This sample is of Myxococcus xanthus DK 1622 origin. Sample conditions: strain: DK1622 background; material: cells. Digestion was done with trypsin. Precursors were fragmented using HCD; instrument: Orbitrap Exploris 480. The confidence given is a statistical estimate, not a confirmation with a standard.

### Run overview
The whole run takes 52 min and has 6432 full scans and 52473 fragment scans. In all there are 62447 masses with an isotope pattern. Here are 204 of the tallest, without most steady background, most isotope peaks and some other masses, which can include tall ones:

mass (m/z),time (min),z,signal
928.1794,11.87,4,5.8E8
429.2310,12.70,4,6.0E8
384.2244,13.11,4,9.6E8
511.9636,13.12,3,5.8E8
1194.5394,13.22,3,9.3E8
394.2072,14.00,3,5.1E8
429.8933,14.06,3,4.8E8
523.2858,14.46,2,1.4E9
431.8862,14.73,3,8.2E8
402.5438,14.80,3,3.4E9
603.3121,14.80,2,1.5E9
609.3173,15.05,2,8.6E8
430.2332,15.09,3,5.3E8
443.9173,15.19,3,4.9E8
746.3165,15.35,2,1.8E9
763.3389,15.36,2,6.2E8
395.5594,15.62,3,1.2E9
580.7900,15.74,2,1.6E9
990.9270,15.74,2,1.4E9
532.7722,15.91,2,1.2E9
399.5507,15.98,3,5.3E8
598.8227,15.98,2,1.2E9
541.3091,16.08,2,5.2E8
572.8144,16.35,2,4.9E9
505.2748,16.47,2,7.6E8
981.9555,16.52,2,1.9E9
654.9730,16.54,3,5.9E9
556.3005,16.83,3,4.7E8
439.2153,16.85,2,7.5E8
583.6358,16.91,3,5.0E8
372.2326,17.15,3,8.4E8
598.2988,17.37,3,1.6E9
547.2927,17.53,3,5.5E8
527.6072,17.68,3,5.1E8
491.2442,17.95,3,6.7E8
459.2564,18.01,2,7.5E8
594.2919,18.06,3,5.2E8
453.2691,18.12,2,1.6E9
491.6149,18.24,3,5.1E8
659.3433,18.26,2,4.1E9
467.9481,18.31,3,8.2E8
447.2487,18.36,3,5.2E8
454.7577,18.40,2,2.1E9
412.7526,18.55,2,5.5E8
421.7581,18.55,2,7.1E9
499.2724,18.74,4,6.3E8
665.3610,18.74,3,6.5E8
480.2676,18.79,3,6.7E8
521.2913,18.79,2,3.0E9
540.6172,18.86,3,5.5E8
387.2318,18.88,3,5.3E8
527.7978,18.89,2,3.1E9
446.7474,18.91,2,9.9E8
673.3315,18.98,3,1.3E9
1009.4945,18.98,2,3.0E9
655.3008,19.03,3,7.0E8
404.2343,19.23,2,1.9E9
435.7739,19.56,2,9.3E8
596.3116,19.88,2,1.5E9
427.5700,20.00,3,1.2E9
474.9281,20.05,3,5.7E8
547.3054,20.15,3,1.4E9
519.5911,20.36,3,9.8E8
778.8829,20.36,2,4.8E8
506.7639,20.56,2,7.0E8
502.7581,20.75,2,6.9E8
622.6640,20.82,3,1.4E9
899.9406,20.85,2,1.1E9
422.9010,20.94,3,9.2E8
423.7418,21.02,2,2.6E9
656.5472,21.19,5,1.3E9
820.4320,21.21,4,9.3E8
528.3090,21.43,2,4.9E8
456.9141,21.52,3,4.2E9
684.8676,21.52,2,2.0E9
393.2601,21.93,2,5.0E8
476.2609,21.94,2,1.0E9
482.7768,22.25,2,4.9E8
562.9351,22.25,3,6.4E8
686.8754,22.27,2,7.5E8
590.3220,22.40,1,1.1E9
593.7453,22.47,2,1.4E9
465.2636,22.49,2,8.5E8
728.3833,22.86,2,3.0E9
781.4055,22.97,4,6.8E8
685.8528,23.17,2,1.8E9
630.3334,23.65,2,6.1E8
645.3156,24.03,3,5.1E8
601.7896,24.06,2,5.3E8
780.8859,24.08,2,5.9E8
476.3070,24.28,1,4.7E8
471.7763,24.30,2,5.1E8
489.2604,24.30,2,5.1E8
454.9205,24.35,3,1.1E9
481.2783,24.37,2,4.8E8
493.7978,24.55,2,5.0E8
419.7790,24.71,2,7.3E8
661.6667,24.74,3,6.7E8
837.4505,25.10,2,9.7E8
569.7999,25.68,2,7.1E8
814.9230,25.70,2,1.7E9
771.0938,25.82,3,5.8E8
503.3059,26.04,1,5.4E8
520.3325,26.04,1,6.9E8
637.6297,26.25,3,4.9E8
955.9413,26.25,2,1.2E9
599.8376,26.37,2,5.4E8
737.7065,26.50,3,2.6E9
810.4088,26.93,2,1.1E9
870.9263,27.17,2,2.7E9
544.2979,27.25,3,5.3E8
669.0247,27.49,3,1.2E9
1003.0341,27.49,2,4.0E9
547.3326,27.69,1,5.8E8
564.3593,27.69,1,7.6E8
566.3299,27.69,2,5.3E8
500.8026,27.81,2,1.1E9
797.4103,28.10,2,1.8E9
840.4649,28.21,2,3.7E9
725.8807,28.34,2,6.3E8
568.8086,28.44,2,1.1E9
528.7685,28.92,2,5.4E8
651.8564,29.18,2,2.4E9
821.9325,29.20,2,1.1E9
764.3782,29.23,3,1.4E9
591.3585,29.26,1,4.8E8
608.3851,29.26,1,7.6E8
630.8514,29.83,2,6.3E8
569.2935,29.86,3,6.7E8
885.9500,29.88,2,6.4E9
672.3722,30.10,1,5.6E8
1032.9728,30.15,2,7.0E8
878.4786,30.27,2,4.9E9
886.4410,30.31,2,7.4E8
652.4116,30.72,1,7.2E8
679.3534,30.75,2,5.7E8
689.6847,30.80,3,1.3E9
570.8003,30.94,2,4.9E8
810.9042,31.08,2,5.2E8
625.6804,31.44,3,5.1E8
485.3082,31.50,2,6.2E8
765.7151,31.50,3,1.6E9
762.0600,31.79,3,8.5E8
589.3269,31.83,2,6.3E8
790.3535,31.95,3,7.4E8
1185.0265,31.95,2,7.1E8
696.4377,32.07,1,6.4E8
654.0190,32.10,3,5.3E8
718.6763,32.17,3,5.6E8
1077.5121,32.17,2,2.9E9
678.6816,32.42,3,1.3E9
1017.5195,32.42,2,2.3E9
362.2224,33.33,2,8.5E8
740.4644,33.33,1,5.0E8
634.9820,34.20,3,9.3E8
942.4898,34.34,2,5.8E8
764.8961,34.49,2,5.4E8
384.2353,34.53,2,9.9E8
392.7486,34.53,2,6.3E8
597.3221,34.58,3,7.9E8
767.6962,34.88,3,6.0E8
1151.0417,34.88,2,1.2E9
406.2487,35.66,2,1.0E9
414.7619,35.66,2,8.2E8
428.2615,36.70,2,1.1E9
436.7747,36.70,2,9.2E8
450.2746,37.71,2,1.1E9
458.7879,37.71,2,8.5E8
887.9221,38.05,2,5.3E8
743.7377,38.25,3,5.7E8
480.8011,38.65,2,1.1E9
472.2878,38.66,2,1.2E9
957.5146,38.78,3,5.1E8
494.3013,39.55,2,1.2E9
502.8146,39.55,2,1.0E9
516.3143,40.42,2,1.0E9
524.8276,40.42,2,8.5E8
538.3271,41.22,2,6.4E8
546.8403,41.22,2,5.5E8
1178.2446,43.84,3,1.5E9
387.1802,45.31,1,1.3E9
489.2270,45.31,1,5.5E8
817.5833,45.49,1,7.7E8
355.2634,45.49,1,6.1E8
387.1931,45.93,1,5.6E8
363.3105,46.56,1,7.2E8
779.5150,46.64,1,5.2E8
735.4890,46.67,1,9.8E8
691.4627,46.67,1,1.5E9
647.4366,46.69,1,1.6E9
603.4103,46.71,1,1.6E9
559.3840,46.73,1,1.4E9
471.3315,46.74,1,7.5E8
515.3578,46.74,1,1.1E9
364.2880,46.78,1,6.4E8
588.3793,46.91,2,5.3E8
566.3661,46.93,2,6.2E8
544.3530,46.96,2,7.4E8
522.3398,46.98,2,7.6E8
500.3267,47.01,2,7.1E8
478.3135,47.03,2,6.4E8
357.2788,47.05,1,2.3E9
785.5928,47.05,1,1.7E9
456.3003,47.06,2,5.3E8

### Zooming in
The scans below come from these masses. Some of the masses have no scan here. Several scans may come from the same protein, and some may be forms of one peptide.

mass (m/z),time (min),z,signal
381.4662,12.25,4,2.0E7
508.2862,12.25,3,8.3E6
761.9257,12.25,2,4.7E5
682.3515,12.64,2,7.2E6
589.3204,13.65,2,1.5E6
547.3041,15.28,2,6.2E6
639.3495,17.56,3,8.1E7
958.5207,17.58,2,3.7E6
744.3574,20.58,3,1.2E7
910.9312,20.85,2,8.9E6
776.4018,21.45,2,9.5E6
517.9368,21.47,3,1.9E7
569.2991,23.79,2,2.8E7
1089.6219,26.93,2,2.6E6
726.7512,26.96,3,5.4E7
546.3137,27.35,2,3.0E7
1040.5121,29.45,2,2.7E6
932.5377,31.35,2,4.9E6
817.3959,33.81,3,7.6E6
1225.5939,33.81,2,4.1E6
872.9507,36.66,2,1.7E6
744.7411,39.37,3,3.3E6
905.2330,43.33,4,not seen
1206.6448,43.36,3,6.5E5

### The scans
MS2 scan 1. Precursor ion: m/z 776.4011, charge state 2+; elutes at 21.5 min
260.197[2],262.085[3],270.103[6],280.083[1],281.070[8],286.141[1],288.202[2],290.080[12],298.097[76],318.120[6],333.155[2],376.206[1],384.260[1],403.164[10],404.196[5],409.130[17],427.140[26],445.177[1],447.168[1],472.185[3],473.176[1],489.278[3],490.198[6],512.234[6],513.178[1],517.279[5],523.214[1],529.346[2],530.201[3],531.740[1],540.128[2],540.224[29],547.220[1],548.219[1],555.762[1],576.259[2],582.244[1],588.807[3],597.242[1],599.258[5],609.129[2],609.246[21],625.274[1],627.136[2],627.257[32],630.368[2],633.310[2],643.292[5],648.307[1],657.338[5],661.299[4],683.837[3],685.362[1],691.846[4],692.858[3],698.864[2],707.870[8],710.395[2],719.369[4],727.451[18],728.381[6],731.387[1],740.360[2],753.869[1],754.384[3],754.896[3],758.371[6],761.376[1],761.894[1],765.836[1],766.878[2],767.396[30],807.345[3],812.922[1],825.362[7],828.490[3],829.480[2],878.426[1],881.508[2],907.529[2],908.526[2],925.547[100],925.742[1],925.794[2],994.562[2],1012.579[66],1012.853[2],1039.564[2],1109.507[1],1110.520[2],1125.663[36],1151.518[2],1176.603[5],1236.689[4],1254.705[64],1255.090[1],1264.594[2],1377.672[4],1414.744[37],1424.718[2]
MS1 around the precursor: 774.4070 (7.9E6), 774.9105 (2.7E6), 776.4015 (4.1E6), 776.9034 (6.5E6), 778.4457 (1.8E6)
Hits: {"HC[Carbamidomethyl]ELSPTPTGALLR": "secure, 99%"}
Ions assigned:
288.202	y2
529.346	y5
727.451	y7
828.490	y8
925.547	y9
1012.579	y10
1125.663	y11
1254.705	y12
1414.744	y13
707.870	y13(2+)
298.097	b2
427.140	b3
540.224	b4
627.257	b5
825.362	b7
512.234	b9(2+)
1151.518	b11
576.259	b11(2+)
1264.594	b12
1377.672	b13
384.260	y3-NH3
907.529	y9-H2O
908.526	y9-NH3
994.562	y10-H2O
1236.689	y12-H2O
698.864	y13-H2O(2+)
280.083	b2-H2O
409.130	b3-H2O
609.246	b5-H2O
807.345	b7-H2O
531.740	b10-H2O(2+)
270.103	a2
599.258	a5
767.396	parent-H2O(2+)
262.085	int C[Carbamidomethyl]E-CO
286.141	int SPT
290.080	int C[Carbamidomethyl]E
403.164	int C[Carbamidomethyl]EL
490.198	int C[Carbamidomethyl]ELS

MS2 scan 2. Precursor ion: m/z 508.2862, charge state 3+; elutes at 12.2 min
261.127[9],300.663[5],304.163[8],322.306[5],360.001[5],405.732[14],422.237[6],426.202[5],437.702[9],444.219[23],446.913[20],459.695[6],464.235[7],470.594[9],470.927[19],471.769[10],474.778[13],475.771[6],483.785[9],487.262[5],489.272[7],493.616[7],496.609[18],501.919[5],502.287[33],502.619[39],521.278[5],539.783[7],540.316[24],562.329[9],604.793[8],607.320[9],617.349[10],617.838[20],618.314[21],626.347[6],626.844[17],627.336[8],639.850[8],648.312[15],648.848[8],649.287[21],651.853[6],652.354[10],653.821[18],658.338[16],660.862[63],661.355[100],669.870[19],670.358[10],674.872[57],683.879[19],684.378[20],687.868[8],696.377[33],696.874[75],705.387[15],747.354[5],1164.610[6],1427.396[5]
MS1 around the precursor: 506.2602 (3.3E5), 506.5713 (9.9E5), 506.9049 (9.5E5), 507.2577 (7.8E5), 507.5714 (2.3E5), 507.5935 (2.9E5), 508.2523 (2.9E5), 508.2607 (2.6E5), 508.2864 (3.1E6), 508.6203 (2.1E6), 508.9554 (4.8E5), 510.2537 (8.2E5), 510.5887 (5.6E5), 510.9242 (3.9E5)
Hits: {"LASGVERPLRPGDR": "secure, 99%"}
Ions assigned:
444.219	y4
300.663	y5(2+)
483.785	y8(2+)
626.347	y11(2+)
669.870	y12(2+)
446.913	y12(3+)
705.387	y13(2+)
470.594	y13(3+)
405.732	b8(2+)
540.316	b10(2+)
617.349	b12(2+)
674.872	b13(2+)
426.202	y4-H2O
474.778	y8-H2O(2+)
539.783	y9-NH3(2+)
617.838	y11-NH3(2+)
660.862	y12-H2O(2+)
661.355	y12-NH3(2+)
696.874	y13-NH3(2+)
696.377	b7-NH3
502.287	parent-H2O(3+)
502.619	parent-NH3(3+)

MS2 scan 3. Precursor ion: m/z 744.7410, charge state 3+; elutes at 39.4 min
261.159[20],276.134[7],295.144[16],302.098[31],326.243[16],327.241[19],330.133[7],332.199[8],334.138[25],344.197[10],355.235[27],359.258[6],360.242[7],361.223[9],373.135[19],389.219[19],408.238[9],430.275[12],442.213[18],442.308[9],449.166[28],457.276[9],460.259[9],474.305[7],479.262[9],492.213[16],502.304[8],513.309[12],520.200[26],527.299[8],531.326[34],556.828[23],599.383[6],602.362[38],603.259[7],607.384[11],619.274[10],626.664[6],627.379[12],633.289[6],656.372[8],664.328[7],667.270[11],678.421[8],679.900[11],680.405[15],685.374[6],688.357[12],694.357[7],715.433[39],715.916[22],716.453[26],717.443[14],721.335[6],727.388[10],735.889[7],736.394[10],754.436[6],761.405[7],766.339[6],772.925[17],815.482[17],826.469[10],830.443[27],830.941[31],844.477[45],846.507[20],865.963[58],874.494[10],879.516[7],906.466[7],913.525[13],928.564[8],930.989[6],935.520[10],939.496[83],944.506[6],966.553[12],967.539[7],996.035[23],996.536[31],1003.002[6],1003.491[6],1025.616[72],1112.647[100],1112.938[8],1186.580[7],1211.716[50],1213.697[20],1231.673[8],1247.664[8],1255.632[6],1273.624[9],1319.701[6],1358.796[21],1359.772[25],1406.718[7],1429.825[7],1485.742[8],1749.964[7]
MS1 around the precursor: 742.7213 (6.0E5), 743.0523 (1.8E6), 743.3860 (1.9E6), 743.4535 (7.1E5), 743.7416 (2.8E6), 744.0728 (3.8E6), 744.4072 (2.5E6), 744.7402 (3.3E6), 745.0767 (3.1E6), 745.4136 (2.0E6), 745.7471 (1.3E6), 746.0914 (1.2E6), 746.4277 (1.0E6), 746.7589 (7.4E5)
Hits: {"GAILFADDAFVSPLHATFLVK": "secure, 99%"}
Ions assigned:
607.384	y5
678.421	y6
815.482	y7
408.238	y7(2+)
928.564	y8
1025.616	y9
513.309	y9(2+)
1112.647	y10
556.828	y10(2+)
1211.716	y11
1358.796	y12
679.900	y12(2+)
1429.825	y13
772.925	y14(2+)
830.443	y15(2+)
865.963	y16(2+)
939.496	y17(2+)
996.035	y18(2+)
355.235	b4
502.304	b5
930.989	y17-NH3(2+)
1003.491	b10-H2O
327.241	a4
474.305	a5
302.098	int ADD
332.199	int LFA
334.138	int FAD
373.135	int ADDA
449.166	int FADD
680.405	y12(2+) M+1
830.941	y15(2+) M+1
996.536	y18(2+) M+1
Probable co-eluting peptide: VLIVDDVASSGDTLELATALAR (3+, m/z 743.74): b3 326.243, y4 430.275, y5 531.326, y6 602.362, b7 754.436

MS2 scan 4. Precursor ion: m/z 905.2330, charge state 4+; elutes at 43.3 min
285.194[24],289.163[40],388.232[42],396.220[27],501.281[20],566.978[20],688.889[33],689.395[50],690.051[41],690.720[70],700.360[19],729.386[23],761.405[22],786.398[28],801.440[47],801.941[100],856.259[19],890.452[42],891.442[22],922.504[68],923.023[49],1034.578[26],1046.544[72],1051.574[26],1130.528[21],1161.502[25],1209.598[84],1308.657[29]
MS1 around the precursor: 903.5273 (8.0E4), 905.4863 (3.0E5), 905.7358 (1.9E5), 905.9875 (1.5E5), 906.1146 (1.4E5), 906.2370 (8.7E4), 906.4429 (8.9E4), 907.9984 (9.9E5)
Hits: {"LEPQPPVTGRPAIYGAPVPLGQAVYGVEEMLVGGR": "uncertain, 60%", "something else": "uncertain, 40%"}
Ions assigned:
289.163	y3
388.232	y4
890.452	y8
1046.544	y10
1209.598	y11
1308.657	y12
761.405	b7
922.504	b18(2+)

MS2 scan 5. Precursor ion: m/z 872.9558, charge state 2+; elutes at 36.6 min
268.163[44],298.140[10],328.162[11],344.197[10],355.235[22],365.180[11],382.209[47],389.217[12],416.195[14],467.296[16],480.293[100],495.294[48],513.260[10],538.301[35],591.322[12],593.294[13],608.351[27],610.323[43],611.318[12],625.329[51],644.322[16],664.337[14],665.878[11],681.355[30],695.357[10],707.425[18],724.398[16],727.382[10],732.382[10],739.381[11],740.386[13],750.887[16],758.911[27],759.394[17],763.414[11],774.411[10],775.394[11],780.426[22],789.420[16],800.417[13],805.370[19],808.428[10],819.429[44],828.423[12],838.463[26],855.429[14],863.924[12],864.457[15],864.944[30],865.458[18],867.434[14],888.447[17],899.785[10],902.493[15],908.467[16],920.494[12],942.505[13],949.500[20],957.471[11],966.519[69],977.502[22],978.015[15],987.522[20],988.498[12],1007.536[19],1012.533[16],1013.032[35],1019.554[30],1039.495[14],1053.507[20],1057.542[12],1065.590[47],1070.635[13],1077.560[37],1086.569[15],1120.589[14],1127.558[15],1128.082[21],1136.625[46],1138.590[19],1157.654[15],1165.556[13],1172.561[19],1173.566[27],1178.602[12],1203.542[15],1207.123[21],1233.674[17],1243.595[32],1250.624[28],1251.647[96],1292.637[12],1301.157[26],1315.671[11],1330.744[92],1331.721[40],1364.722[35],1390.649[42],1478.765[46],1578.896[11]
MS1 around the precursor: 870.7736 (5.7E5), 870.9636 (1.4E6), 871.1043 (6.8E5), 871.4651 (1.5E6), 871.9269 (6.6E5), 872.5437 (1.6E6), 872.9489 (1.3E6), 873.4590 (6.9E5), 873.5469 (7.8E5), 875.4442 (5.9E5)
Relative to scan 3, the neutral mass is about 487.30 Da lighter. Recurring here: scan 3's b4. Moved by the same mass: scan 3's y9 to 538.301 (y5 here), y10 to 625.329 (y6 here), y11 to 724.398 (y7 here), y13 to 942.505 (y9 here).
Hits: {"GAILFADDAFVSPLHAT": "probable, 90%"}
Ions assigned:
328.162	y3
538.301	y5
625.329	y6
724.398	y7
942.505	y9
1057.542	y10
1172.561	y11
1243.595	y12
1390.649	y13
355.235	b4
1120.589	b11
1173.566	y11 M+1

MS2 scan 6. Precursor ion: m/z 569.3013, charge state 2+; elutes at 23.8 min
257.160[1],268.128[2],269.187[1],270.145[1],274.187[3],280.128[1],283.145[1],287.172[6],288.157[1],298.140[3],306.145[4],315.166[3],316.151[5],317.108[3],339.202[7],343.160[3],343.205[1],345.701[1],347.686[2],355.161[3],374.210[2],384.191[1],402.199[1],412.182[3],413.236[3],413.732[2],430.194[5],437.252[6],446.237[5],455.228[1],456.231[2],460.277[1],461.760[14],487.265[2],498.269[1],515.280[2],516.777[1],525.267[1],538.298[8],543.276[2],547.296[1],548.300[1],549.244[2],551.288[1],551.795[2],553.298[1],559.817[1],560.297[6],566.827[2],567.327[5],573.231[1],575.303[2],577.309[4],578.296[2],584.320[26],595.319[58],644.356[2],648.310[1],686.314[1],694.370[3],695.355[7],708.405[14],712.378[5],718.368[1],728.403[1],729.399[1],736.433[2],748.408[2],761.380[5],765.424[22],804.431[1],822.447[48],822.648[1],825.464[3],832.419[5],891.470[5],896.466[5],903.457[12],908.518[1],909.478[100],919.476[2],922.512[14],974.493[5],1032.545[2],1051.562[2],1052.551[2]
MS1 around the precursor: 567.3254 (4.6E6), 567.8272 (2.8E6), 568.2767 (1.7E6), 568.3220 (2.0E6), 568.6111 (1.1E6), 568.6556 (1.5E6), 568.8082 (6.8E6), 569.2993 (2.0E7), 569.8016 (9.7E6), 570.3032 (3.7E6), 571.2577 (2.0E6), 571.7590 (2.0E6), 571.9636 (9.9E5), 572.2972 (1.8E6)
Hits: {"DLSGGLGTYVR": "secure, 99%"}
Ions assigned:
274.187	y2
437.252	y3
538.298	y4
595.319	y5
708.405	y6
765.424	y7
822.447	y8
909.478	y9
316.151	b3
430.194	b5
543.276	b6
257.160	y2-NH3
577.309	y5-H2O
578.296	y5-NH3
345.701	y6-H2O(2+)
374.210	y7-H2O(2+)
804.431	y8-H2O
891.470	y9-H2O
446.237	y9-H2O(2+)
298.140	b3-H2O
355.161	b4-H2O
412.182	b5-H2O
525.267	b6-H2O
288.157	a3
402.199	a5
515.280	a6
560.297	parent-H2O(2+)
315.166	int LSGG
Probable co-eluting peptide: YAAAWDEIAK (2+, m/z 569.28): b3 306.145, y4 460.277, y5 575.303, y6 761.380, y7 832.419, y8 903.457, y9 974.493

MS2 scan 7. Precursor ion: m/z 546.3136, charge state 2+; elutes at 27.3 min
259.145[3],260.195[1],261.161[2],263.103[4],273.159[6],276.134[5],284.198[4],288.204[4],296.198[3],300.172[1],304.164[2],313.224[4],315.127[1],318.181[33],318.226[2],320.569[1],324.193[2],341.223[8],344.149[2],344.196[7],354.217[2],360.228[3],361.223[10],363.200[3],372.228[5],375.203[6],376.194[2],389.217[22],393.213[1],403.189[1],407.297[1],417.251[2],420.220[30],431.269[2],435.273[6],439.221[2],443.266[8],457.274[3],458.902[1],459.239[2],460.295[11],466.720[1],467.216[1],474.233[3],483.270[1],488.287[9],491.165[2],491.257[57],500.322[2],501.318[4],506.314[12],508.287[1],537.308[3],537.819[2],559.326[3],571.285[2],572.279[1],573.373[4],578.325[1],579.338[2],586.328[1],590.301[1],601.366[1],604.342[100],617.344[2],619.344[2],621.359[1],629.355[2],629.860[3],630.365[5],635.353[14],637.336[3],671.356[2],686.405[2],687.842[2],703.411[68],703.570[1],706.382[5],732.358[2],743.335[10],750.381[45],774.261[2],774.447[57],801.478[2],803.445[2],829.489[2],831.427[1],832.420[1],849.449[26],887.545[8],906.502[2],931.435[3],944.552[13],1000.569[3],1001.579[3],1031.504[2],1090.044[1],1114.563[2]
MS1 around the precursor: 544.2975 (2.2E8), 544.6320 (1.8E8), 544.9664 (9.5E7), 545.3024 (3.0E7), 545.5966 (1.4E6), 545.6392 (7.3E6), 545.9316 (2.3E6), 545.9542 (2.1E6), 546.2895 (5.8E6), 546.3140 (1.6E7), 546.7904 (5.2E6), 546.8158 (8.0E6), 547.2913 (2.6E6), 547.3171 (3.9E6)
Hits: {"FGLAVIAGSTR": "secure, 99%"}
Ions assigned:
363.200	y3
420.220	y4
491.257	y5
604.342	y6
703.411	y7
774.447	y8
944.552	y10
318.181	b3
389.217	b4
488.287	b5
601.366	b6
403.189	y4-NH3
474.233	y5-NH3
586.328	y6-H2O
300.172	b3-H2O
361.223	a4
460.295	a5
573.373	a6
537.308	parent-H2O(2+)
284.198	int LAV
Probable co-eluting peptide: RVEADGDWSLFDPK (3+, m/z 545.60): b5 571.285, y5 619.344, y6 706.382, b7 743.335

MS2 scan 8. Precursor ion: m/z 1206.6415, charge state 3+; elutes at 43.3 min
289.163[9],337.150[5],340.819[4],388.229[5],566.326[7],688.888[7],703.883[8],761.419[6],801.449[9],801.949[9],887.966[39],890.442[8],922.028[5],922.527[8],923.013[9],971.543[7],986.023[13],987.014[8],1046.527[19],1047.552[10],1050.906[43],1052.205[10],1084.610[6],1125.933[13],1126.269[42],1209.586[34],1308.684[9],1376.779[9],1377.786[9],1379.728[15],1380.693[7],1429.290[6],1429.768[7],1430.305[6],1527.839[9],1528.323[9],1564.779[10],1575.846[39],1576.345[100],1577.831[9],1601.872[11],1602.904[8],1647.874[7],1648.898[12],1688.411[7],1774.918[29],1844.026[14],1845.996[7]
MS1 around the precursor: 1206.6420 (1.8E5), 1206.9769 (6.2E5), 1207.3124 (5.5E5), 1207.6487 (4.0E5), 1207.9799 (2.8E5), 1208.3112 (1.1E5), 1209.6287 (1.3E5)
Hits: {"LEPQPPVTGRPAIYGAPVPLGQAVYGVEEMLVGGR": "probable, 90%"}
Ions assigned:
289.163	y3
388.229	y4
890.442	y8
1046.527	y10
1209.586	y11
1308.684	y12
1564.779	y15
1774.918	y17
887.966	y17(2+)
986.023	y19(2+)
1575.846	y31(2+)
1688.411	y33(2+)
1125.933	y33(3+)
761.419	b7
1647.874	b16
1844.026	b18
1429.290	b28(2+)
1126.269	y33(3+) M+1
1576.345	y31(2+) M+1

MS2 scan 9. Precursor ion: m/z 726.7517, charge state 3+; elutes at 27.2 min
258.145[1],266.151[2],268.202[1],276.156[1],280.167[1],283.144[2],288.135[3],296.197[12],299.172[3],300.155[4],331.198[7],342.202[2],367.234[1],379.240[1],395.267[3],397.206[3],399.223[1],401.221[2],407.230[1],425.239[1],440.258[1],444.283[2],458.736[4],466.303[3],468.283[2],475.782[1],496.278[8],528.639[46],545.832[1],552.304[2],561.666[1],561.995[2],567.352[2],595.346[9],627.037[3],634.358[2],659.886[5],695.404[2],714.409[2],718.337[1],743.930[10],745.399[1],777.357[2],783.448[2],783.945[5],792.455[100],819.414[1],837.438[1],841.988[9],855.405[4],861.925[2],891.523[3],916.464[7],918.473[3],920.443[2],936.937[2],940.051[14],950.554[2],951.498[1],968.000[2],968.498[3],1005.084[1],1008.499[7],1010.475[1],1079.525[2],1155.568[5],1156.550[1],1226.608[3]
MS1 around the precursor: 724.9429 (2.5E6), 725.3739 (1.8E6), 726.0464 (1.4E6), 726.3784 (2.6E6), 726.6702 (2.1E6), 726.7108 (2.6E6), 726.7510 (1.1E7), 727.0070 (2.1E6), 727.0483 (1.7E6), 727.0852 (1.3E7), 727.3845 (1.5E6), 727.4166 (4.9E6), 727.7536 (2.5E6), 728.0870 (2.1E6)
Hits: {"VAEPVVPPAPSAIPPGLRPSAR": "probable, 90%"}
Ions assigned:
950.554	y9
475.782	y9(2+)
659.886	y13(2+)
695.404	y14(2+)
743.930	y15(2+)
792.455	y16(2+)
841.988	y17(2+)
891.523	y18(2+)
940.051	y19(2+)
627.037	y19(3+)
300.155	b3
397.206	b4
496.278	b5
595.346	b6
783.448	y16-H2O(2+)
783.945	y16-NH3(2+)
468.283	a5
567.352	a6
266.151	int PPA
296.197	int PVV
425.239	int EPVV
Probable co-eluting peptide: LEVLGDEKTLYPDVEETVK (3+, m/z 726.38): b3 342.202, y7 819.414, y8 916.464, y9 1079.525

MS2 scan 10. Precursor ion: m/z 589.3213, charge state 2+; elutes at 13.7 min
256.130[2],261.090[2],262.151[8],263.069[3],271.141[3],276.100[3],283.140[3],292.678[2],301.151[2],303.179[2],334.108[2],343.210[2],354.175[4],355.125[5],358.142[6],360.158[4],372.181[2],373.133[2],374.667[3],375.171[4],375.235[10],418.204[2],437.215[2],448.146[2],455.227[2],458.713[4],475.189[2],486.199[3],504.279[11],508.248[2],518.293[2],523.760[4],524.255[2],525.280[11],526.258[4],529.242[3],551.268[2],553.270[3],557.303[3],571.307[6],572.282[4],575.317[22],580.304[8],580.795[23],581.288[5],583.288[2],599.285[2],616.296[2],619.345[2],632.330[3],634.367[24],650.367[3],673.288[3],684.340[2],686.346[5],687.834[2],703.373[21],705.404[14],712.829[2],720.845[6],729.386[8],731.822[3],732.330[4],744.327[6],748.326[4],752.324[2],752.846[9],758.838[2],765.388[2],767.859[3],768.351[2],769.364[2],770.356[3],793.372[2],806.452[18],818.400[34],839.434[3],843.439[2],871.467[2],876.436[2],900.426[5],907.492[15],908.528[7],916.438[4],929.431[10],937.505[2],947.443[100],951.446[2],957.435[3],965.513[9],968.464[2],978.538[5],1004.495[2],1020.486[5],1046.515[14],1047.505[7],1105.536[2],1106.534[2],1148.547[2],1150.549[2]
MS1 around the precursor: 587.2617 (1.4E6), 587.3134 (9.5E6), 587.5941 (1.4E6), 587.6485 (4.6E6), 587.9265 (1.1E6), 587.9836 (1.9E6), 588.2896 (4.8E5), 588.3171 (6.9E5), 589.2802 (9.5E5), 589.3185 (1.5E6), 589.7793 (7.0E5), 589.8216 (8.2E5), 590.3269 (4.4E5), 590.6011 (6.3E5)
Hits: {"AGAATTAPRPAPP": "secure, 99%"}
Ions assigned:
634.367	y6
705.404	y7
806.452	y8
907.492	y9
978.538	y10
271.141	b4
372.181	b5
965.513	b11
354.175	b5-H2O
455.227	b6-H2O
526.258	b7-H2O
580.304	parent-H2O(2+)
301.151	int GAAT

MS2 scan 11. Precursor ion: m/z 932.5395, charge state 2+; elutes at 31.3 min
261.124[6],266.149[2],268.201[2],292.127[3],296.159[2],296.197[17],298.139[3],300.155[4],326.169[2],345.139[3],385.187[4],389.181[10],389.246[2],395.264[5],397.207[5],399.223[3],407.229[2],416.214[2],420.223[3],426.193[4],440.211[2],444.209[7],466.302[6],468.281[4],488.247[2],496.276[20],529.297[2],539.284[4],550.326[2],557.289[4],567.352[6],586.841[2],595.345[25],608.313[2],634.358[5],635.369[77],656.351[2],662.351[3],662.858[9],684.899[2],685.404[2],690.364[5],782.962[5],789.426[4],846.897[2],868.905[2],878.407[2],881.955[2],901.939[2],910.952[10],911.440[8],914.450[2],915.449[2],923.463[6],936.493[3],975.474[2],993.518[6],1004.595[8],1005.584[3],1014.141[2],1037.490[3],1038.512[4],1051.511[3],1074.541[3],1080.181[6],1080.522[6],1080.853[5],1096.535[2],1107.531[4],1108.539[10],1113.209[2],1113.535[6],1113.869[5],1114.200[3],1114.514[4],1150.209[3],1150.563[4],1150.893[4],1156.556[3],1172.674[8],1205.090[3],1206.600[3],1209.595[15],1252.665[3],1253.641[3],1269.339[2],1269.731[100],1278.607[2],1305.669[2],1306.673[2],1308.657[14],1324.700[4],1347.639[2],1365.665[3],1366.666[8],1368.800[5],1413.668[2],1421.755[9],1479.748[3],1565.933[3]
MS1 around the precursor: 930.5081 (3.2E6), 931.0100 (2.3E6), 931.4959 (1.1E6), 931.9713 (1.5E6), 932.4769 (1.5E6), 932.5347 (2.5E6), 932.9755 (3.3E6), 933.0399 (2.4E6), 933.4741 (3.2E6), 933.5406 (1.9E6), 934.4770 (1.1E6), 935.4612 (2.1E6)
Against scan 9, this peptide measures about 314.17 Da lighter. Shared peaks include scan 9's b3, b4, b5 and b6. Moved by the same mass, divided by the ion's charge: scan 9's y15(2+) to 586.841 (y12(2+) here), y16(2+) to 635.369 (y13(2+) here), y17(2+) to 684.899 (y14(2+) here), y19(2+) to 782.962 (y16(2+) here).
Hits: {"VAEPVVPPAPSAIPPGLRP": "favoured, 80%", "something else": "outside chance, 20%"}
Ions assigned:
1004.595	y10
1172.674	y12
586.841	y12(2+)
1269.731	y13
635.369	y13(2+)
1368.800	y14
684.899	y14(2+)
782.962	y16(2+)
300.155	b3
397.207	b4
496.276	b5
595.345	b6
468.281	a5
567.352	a6
266.149	int PPA
296.197	int PVV
298.139	int AEP
326.169	int EPV
685.404	y14(2+) M+1

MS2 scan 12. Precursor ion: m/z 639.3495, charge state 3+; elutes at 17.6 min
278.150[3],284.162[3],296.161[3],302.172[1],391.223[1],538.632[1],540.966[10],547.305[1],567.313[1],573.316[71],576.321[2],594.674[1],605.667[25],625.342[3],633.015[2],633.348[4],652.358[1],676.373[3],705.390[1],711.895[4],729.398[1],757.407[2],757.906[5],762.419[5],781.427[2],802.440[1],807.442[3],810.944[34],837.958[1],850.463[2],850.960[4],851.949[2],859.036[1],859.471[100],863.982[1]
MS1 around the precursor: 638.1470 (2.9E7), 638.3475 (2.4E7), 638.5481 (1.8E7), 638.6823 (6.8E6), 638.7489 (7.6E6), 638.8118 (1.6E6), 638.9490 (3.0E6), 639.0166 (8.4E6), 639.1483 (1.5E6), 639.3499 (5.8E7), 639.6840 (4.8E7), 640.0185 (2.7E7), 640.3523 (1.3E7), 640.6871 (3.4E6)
Hits: {"TPPPTAAGLTVERPPQQR": "probable, 90%"}
Ions assigned:
625.342	y5
391.223	y6(2+)
676.373	y12(2+)
711.895	y13(2+)
762.419	y14(2+)
810.944	y15(2+)
540.966	y15(3+)
859.471	y16(2+)
573.316	y16(3+)
605.667	y17(3+)
296.161	b3
807.442	b16(2+)
850.463	y16-H2O(2+)
850.960	y16-NH3(2+)
278.150	b3-H2O
633.348	parent-H2O(3+)

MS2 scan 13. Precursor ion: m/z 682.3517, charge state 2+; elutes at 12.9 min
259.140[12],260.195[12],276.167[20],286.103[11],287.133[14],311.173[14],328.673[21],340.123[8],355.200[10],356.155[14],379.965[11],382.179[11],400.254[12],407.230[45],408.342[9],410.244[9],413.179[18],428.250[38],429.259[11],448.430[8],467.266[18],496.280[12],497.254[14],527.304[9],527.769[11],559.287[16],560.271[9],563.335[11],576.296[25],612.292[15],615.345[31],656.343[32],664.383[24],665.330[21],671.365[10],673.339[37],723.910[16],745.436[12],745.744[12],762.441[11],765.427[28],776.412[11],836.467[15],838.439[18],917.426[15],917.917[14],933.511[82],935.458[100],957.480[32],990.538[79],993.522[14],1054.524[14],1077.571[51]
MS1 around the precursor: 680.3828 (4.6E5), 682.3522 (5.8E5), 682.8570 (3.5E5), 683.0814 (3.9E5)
Hits: {"TGGASGPATTRPPPP": "secure, 99%"}
Ions assigned:
407.230	y4
563.335	y5
664.383	y6
765.427	y7
836.467	y8
933.511	y9
467.266	y9(2+)
990.538	y10
1077.571	y11
287.133	b4
957.480	b11
1054.524	b12
527.769	b12(2+)
576.296	b13(2+)
356.155	b5-H2O
413.179	b6-H2O
259.140	a4
673.339	parent-H2O(2+)

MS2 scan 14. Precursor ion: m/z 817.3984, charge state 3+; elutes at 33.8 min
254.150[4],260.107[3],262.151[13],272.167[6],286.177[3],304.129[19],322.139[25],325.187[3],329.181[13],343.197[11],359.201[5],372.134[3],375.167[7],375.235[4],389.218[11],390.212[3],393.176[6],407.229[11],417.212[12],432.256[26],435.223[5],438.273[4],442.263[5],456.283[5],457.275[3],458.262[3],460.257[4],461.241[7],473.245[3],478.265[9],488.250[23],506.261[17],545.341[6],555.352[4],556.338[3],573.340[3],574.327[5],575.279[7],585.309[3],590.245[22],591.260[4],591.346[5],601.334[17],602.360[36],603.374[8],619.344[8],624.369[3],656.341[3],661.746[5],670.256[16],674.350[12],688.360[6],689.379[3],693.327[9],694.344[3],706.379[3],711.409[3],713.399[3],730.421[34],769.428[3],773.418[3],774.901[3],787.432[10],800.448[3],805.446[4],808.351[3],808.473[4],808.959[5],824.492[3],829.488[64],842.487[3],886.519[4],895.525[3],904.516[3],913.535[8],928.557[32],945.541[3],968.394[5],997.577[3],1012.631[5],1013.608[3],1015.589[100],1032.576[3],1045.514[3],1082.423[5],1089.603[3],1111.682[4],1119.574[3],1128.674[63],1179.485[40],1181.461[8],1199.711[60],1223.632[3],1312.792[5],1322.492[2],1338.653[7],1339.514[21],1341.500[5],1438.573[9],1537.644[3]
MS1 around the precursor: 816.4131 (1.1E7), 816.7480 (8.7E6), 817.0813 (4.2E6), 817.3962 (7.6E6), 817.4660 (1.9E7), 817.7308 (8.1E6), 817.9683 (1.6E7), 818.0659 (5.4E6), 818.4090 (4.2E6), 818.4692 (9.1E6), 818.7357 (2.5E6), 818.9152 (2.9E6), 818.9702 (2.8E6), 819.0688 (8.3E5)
Hits: {"SQLLLSSLAVVC[Carbamidomethyl]PNC[Carbamidomethyl]DGYNSPR": "secure, 99%"}
Ions assigned:
272.167	y2
359.201	y3
473.245	y4
693.327	y6
808.351	y7
968.394	y8
1082.423	y9
1179.485	y10
590.245	y10(2+)
1339.514	y11
670.256	y11(2+)
1438.573	y12
1537.644	y13
329.181	b3
442.263	b4
555.352	b5
842.487	b8
913.535	b9
1111.682	b11
1322.492	y11-NH3
661.746	y11-NH3(2+)
624.369	b6-H2O
711.409	b7-H2O
824.492	b8-H2O
895.525	b9-H2O

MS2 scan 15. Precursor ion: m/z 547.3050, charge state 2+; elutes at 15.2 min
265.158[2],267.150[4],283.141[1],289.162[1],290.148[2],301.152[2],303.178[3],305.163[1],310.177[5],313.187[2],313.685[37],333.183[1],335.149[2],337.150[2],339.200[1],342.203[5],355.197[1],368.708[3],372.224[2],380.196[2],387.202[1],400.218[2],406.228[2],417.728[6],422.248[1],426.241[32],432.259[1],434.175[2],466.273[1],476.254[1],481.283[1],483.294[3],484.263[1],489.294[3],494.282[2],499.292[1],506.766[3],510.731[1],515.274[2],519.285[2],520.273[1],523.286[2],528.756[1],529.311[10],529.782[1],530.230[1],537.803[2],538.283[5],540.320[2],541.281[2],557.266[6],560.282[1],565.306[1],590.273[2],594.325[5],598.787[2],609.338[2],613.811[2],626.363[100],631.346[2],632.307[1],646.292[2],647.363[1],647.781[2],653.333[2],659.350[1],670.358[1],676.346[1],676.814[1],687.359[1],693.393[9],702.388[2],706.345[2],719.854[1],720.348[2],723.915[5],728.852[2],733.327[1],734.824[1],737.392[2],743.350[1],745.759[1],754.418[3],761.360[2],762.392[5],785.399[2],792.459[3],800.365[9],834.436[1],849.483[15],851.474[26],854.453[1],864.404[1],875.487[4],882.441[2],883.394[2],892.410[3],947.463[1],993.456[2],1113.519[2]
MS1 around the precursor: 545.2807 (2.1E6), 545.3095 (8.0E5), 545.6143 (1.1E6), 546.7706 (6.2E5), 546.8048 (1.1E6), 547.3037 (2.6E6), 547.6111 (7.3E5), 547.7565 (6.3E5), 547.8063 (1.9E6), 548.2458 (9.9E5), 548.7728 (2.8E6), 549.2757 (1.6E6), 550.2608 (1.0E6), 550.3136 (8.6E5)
Hits: {"LEPQPPVTGR": "secure, 99%"}
Ions assigned:
432.259	y4
529.311	y5
265.158	y5(2+)
626.363	y6
313.685	y6(2+)
754.418	y7
851.474	y8
426.241	y8(2+)
565.306	b5
609.338	y6-NH3
737.392	y7-NH3
368.708	y7-H2O(2+)
417.728	y8-NH3(2+)
355.197	int PVTG

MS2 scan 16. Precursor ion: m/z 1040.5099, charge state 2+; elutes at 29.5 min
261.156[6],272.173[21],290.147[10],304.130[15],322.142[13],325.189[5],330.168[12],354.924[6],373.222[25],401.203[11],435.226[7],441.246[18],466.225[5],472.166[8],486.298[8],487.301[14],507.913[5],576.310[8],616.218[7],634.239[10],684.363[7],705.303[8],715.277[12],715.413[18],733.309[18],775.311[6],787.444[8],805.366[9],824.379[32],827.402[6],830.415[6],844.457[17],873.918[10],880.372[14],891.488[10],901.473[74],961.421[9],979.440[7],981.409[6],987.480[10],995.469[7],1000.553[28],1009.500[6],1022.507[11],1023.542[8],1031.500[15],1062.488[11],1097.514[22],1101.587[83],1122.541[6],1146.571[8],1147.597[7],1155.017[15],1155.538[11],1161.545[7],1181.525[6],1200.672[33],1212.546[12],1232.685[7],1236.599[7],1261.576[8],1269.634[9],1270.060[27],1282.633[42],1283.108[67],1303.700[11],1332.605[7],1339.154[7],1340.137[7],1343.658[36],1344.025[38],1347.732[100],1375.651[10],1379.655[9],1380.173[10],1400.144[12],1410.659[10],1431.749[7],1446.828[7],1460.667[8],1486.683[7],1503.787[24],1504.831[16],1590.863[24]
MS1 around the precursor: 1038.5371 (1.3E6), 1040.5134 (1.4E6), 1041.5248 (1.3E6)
Hits: {"DESSASGVFVTVGGTEALTPR": "secure, 99%"}
Ions assigned:
272.173	y2
373.222	y3
486.298	y4
787.444	y7
844.457	y8
901.473	y9
1000.553	y10
1101.587	y11
1200.672	y12
1347.732	y13
1446.828	y14
1503.787	y15
1590.863	y16
634.239	b7
733.309	b8
880.372	b9
979.440	b10
1236.599	b13
472.166	b5-H2O
616.218	b7-H2O
715.277	b8-H2O
961.421	b10-H2O
1062.488	b11-H2O
1161.545	b12-H2O
1031.500	parent-H2O(2+)

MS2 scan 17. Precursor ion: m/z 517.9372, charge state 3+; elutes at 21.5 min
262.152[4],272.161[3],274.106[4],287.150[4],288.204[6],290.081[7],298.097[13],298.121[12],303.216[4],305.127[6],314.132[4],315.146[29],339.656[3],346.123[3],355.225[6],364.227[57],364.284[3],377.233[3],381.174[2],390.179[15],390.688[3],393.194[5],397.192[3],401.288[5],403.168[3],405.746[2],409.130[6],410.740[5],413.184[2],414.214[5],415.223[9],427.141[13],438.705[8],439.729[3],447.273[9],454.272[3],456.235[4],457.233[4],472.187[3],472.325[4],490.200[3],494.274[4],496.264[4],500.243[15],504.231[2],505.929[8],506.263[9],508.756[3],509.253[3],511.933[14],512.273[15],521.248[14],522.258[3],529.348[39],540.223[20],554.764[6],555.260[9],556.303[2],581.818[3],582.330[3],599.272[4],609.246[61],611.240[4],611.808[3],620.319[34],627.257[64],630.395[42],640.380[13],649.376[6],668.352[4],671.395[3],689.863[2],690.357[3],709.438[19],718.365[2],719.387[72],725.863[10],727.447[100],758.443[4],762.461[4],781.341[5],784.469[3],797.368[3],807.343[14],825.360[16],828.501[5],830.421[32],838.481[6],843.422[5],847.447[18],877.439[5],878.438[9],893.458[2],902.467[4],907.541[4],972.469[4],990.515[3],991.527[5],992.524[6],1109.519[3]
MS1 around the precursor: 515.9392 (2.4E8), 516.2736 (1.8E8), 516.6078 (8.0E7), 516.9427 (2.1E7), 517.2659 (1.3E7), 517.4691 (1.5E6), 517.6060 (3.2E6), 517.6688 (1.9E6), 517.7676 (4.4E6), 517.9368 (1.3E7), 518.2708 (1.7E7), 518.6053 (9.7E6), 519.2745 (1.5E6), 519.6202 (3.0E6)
The same neutral mass as scan 1, at another charge and at about the same time. Shared peaks include that scan's b3, b4, b5, b7, y2, y5, y7 and y8.
Hits: {"HC[Carbamidomethyl]ELSPTPTGALLR": "secure, 99%"}
Ions assigned:
288.204	y2
401.288	y3
472.325	y4
529.348	y5
630.395	y6
727.447	y7
364.227	y7(2+)
828.501	y8
298.097	b2
427.141	b3
540.223	b4
627.257	b5
314.132	b5(2+)
825.360	b7
413.184	b7(2+)
709.438	y7-H2O
355.225	y7-H2O(2+)
405.746	y8-H2O(2+)
907.541	y9-H2O
454.272	y9-H2O(2+)
409.130	b3-H2O
609.246	b5-H2O
305.127	b5-H2O(2+)
807.343	b7-H2O
797.368	a7
511.933	parent-H2O(3+)
290.081	int C[Carbamidomethyl]E
403.168	int C[Carbamidomethyl]EL
490.200	int C[Carbamidomethyl]ELS
Probable co-eluting peptide: WQVVQMSR (2+, m/z 517.27): y2 262.152, b2 315.146, y3 393.194, b3 414.214, y4 521.248, y5 620.319, y6 719.387, y7 847.447

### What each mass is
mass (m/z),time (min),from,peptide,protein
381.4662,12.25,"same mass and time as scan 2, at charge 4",LASGVERPLRPGDR,FHA domain protein (Q1D7G9)
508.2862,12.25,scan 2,LASGVERPLRPGDR,FHA domain protein (Q1D7G9)
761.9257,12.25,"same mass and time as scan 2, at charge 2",LASGVERPLRPGDR,FHA domain protein (Q1D7G9)
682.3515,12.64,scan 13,TGGASGPATTRPPPP,FHA domain protein (Q1D7G9)
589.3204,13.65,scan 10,AGAATTAPRPAPP,FHA domain protein (Q1D7G9)
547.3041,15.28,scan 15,LEPQPPVTGR,FHA domain protein (Q1D7G9)
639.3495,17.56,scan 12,TPPPTAAGLTVERPPQQR,FHA domain protein (Q1D7G9)
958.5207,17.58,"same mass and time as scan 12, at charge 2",TPPPTAAGLTVERPPQQR,FHA domain protein (Q1D7G9)
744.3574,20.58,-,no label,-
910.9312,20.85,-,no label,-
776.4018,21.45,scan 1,HC[Carbamidomethyl]ELSPTPTGALLR,FHA domain protein (Q1D7G9)
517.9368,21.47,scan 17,HC[Carbamidomethyl]ELSPTPTGALLR,FHA domain protein (Q1D7G9)
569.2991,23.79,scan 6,DLSGGLGTYVR,FHA domain protein (Q1D7G9)
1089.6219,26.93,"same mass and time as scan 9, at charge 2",VAEPVVPPAPSAIPPGLRPSAR,FHA domain protein (Q1D7G9)
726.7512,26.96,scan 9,VAEPVVPPAPSAIPPGLRPSAR,FHA domain protein (Q1D7G9)
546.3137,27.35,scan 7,FGLAVIAGSTR,FHA domain protein (Q1D7G9)
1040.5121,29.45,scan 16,DESSASGVFVTVGGTEALTPR,FHA domain protein (Q1D7G9)
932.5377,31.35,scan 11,VAEPVVPPAPSAIPPGLRP (uncertain),"FHA domain protein (Q1D7G9), if the peptide is right"
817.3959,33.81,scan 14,SQLLLSSLAVVC[Carbamidomethyl]PNC[Carbamidomethyl]DGYNSPR,FHA domain protein (Q1D7G9)
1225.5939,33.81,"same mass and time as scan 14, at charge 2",SQLLLSSLAVVC[Carbamidomethyl]PNC[Carbamidomethyl]DGYNSPR,FHA domain protein (Q1D7G9)
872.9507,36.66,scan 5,GAILFADDAFVSPLHAT,FHA domain protein (Q1D7G9)
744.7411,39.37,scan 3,GAILFADDAFVSPLHATFLVK,FHA domain protein (Q1D7G9)
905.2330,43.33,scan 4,LEPQPPVTGRPAIYGAPVPLGQAVYGVEEMLVGGR (uncertain),"FHA domain protein (Q1D7G9), if the peptide is right"
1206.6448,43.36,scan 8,LEPQPPVTGRPAIYGAPVPLGQAVYGVEEMLVGGR,FHA domain protein (Q1D7G9)

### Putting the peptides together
- Scans 1, 2, 3, 5, 6, 7, 8, 9, 10, 12, 13, 14, 15, 16 and 17: 14 peptides of FHA domain protein (MXAN_3203, Q1D7G9). These scans cover residues 13-34, 85-124, 136-150, 160-172, 177-187, 205-225, 233-253, 269-303 and 336-374 of its 388 residues. Scans 4 and 11 may belong here too.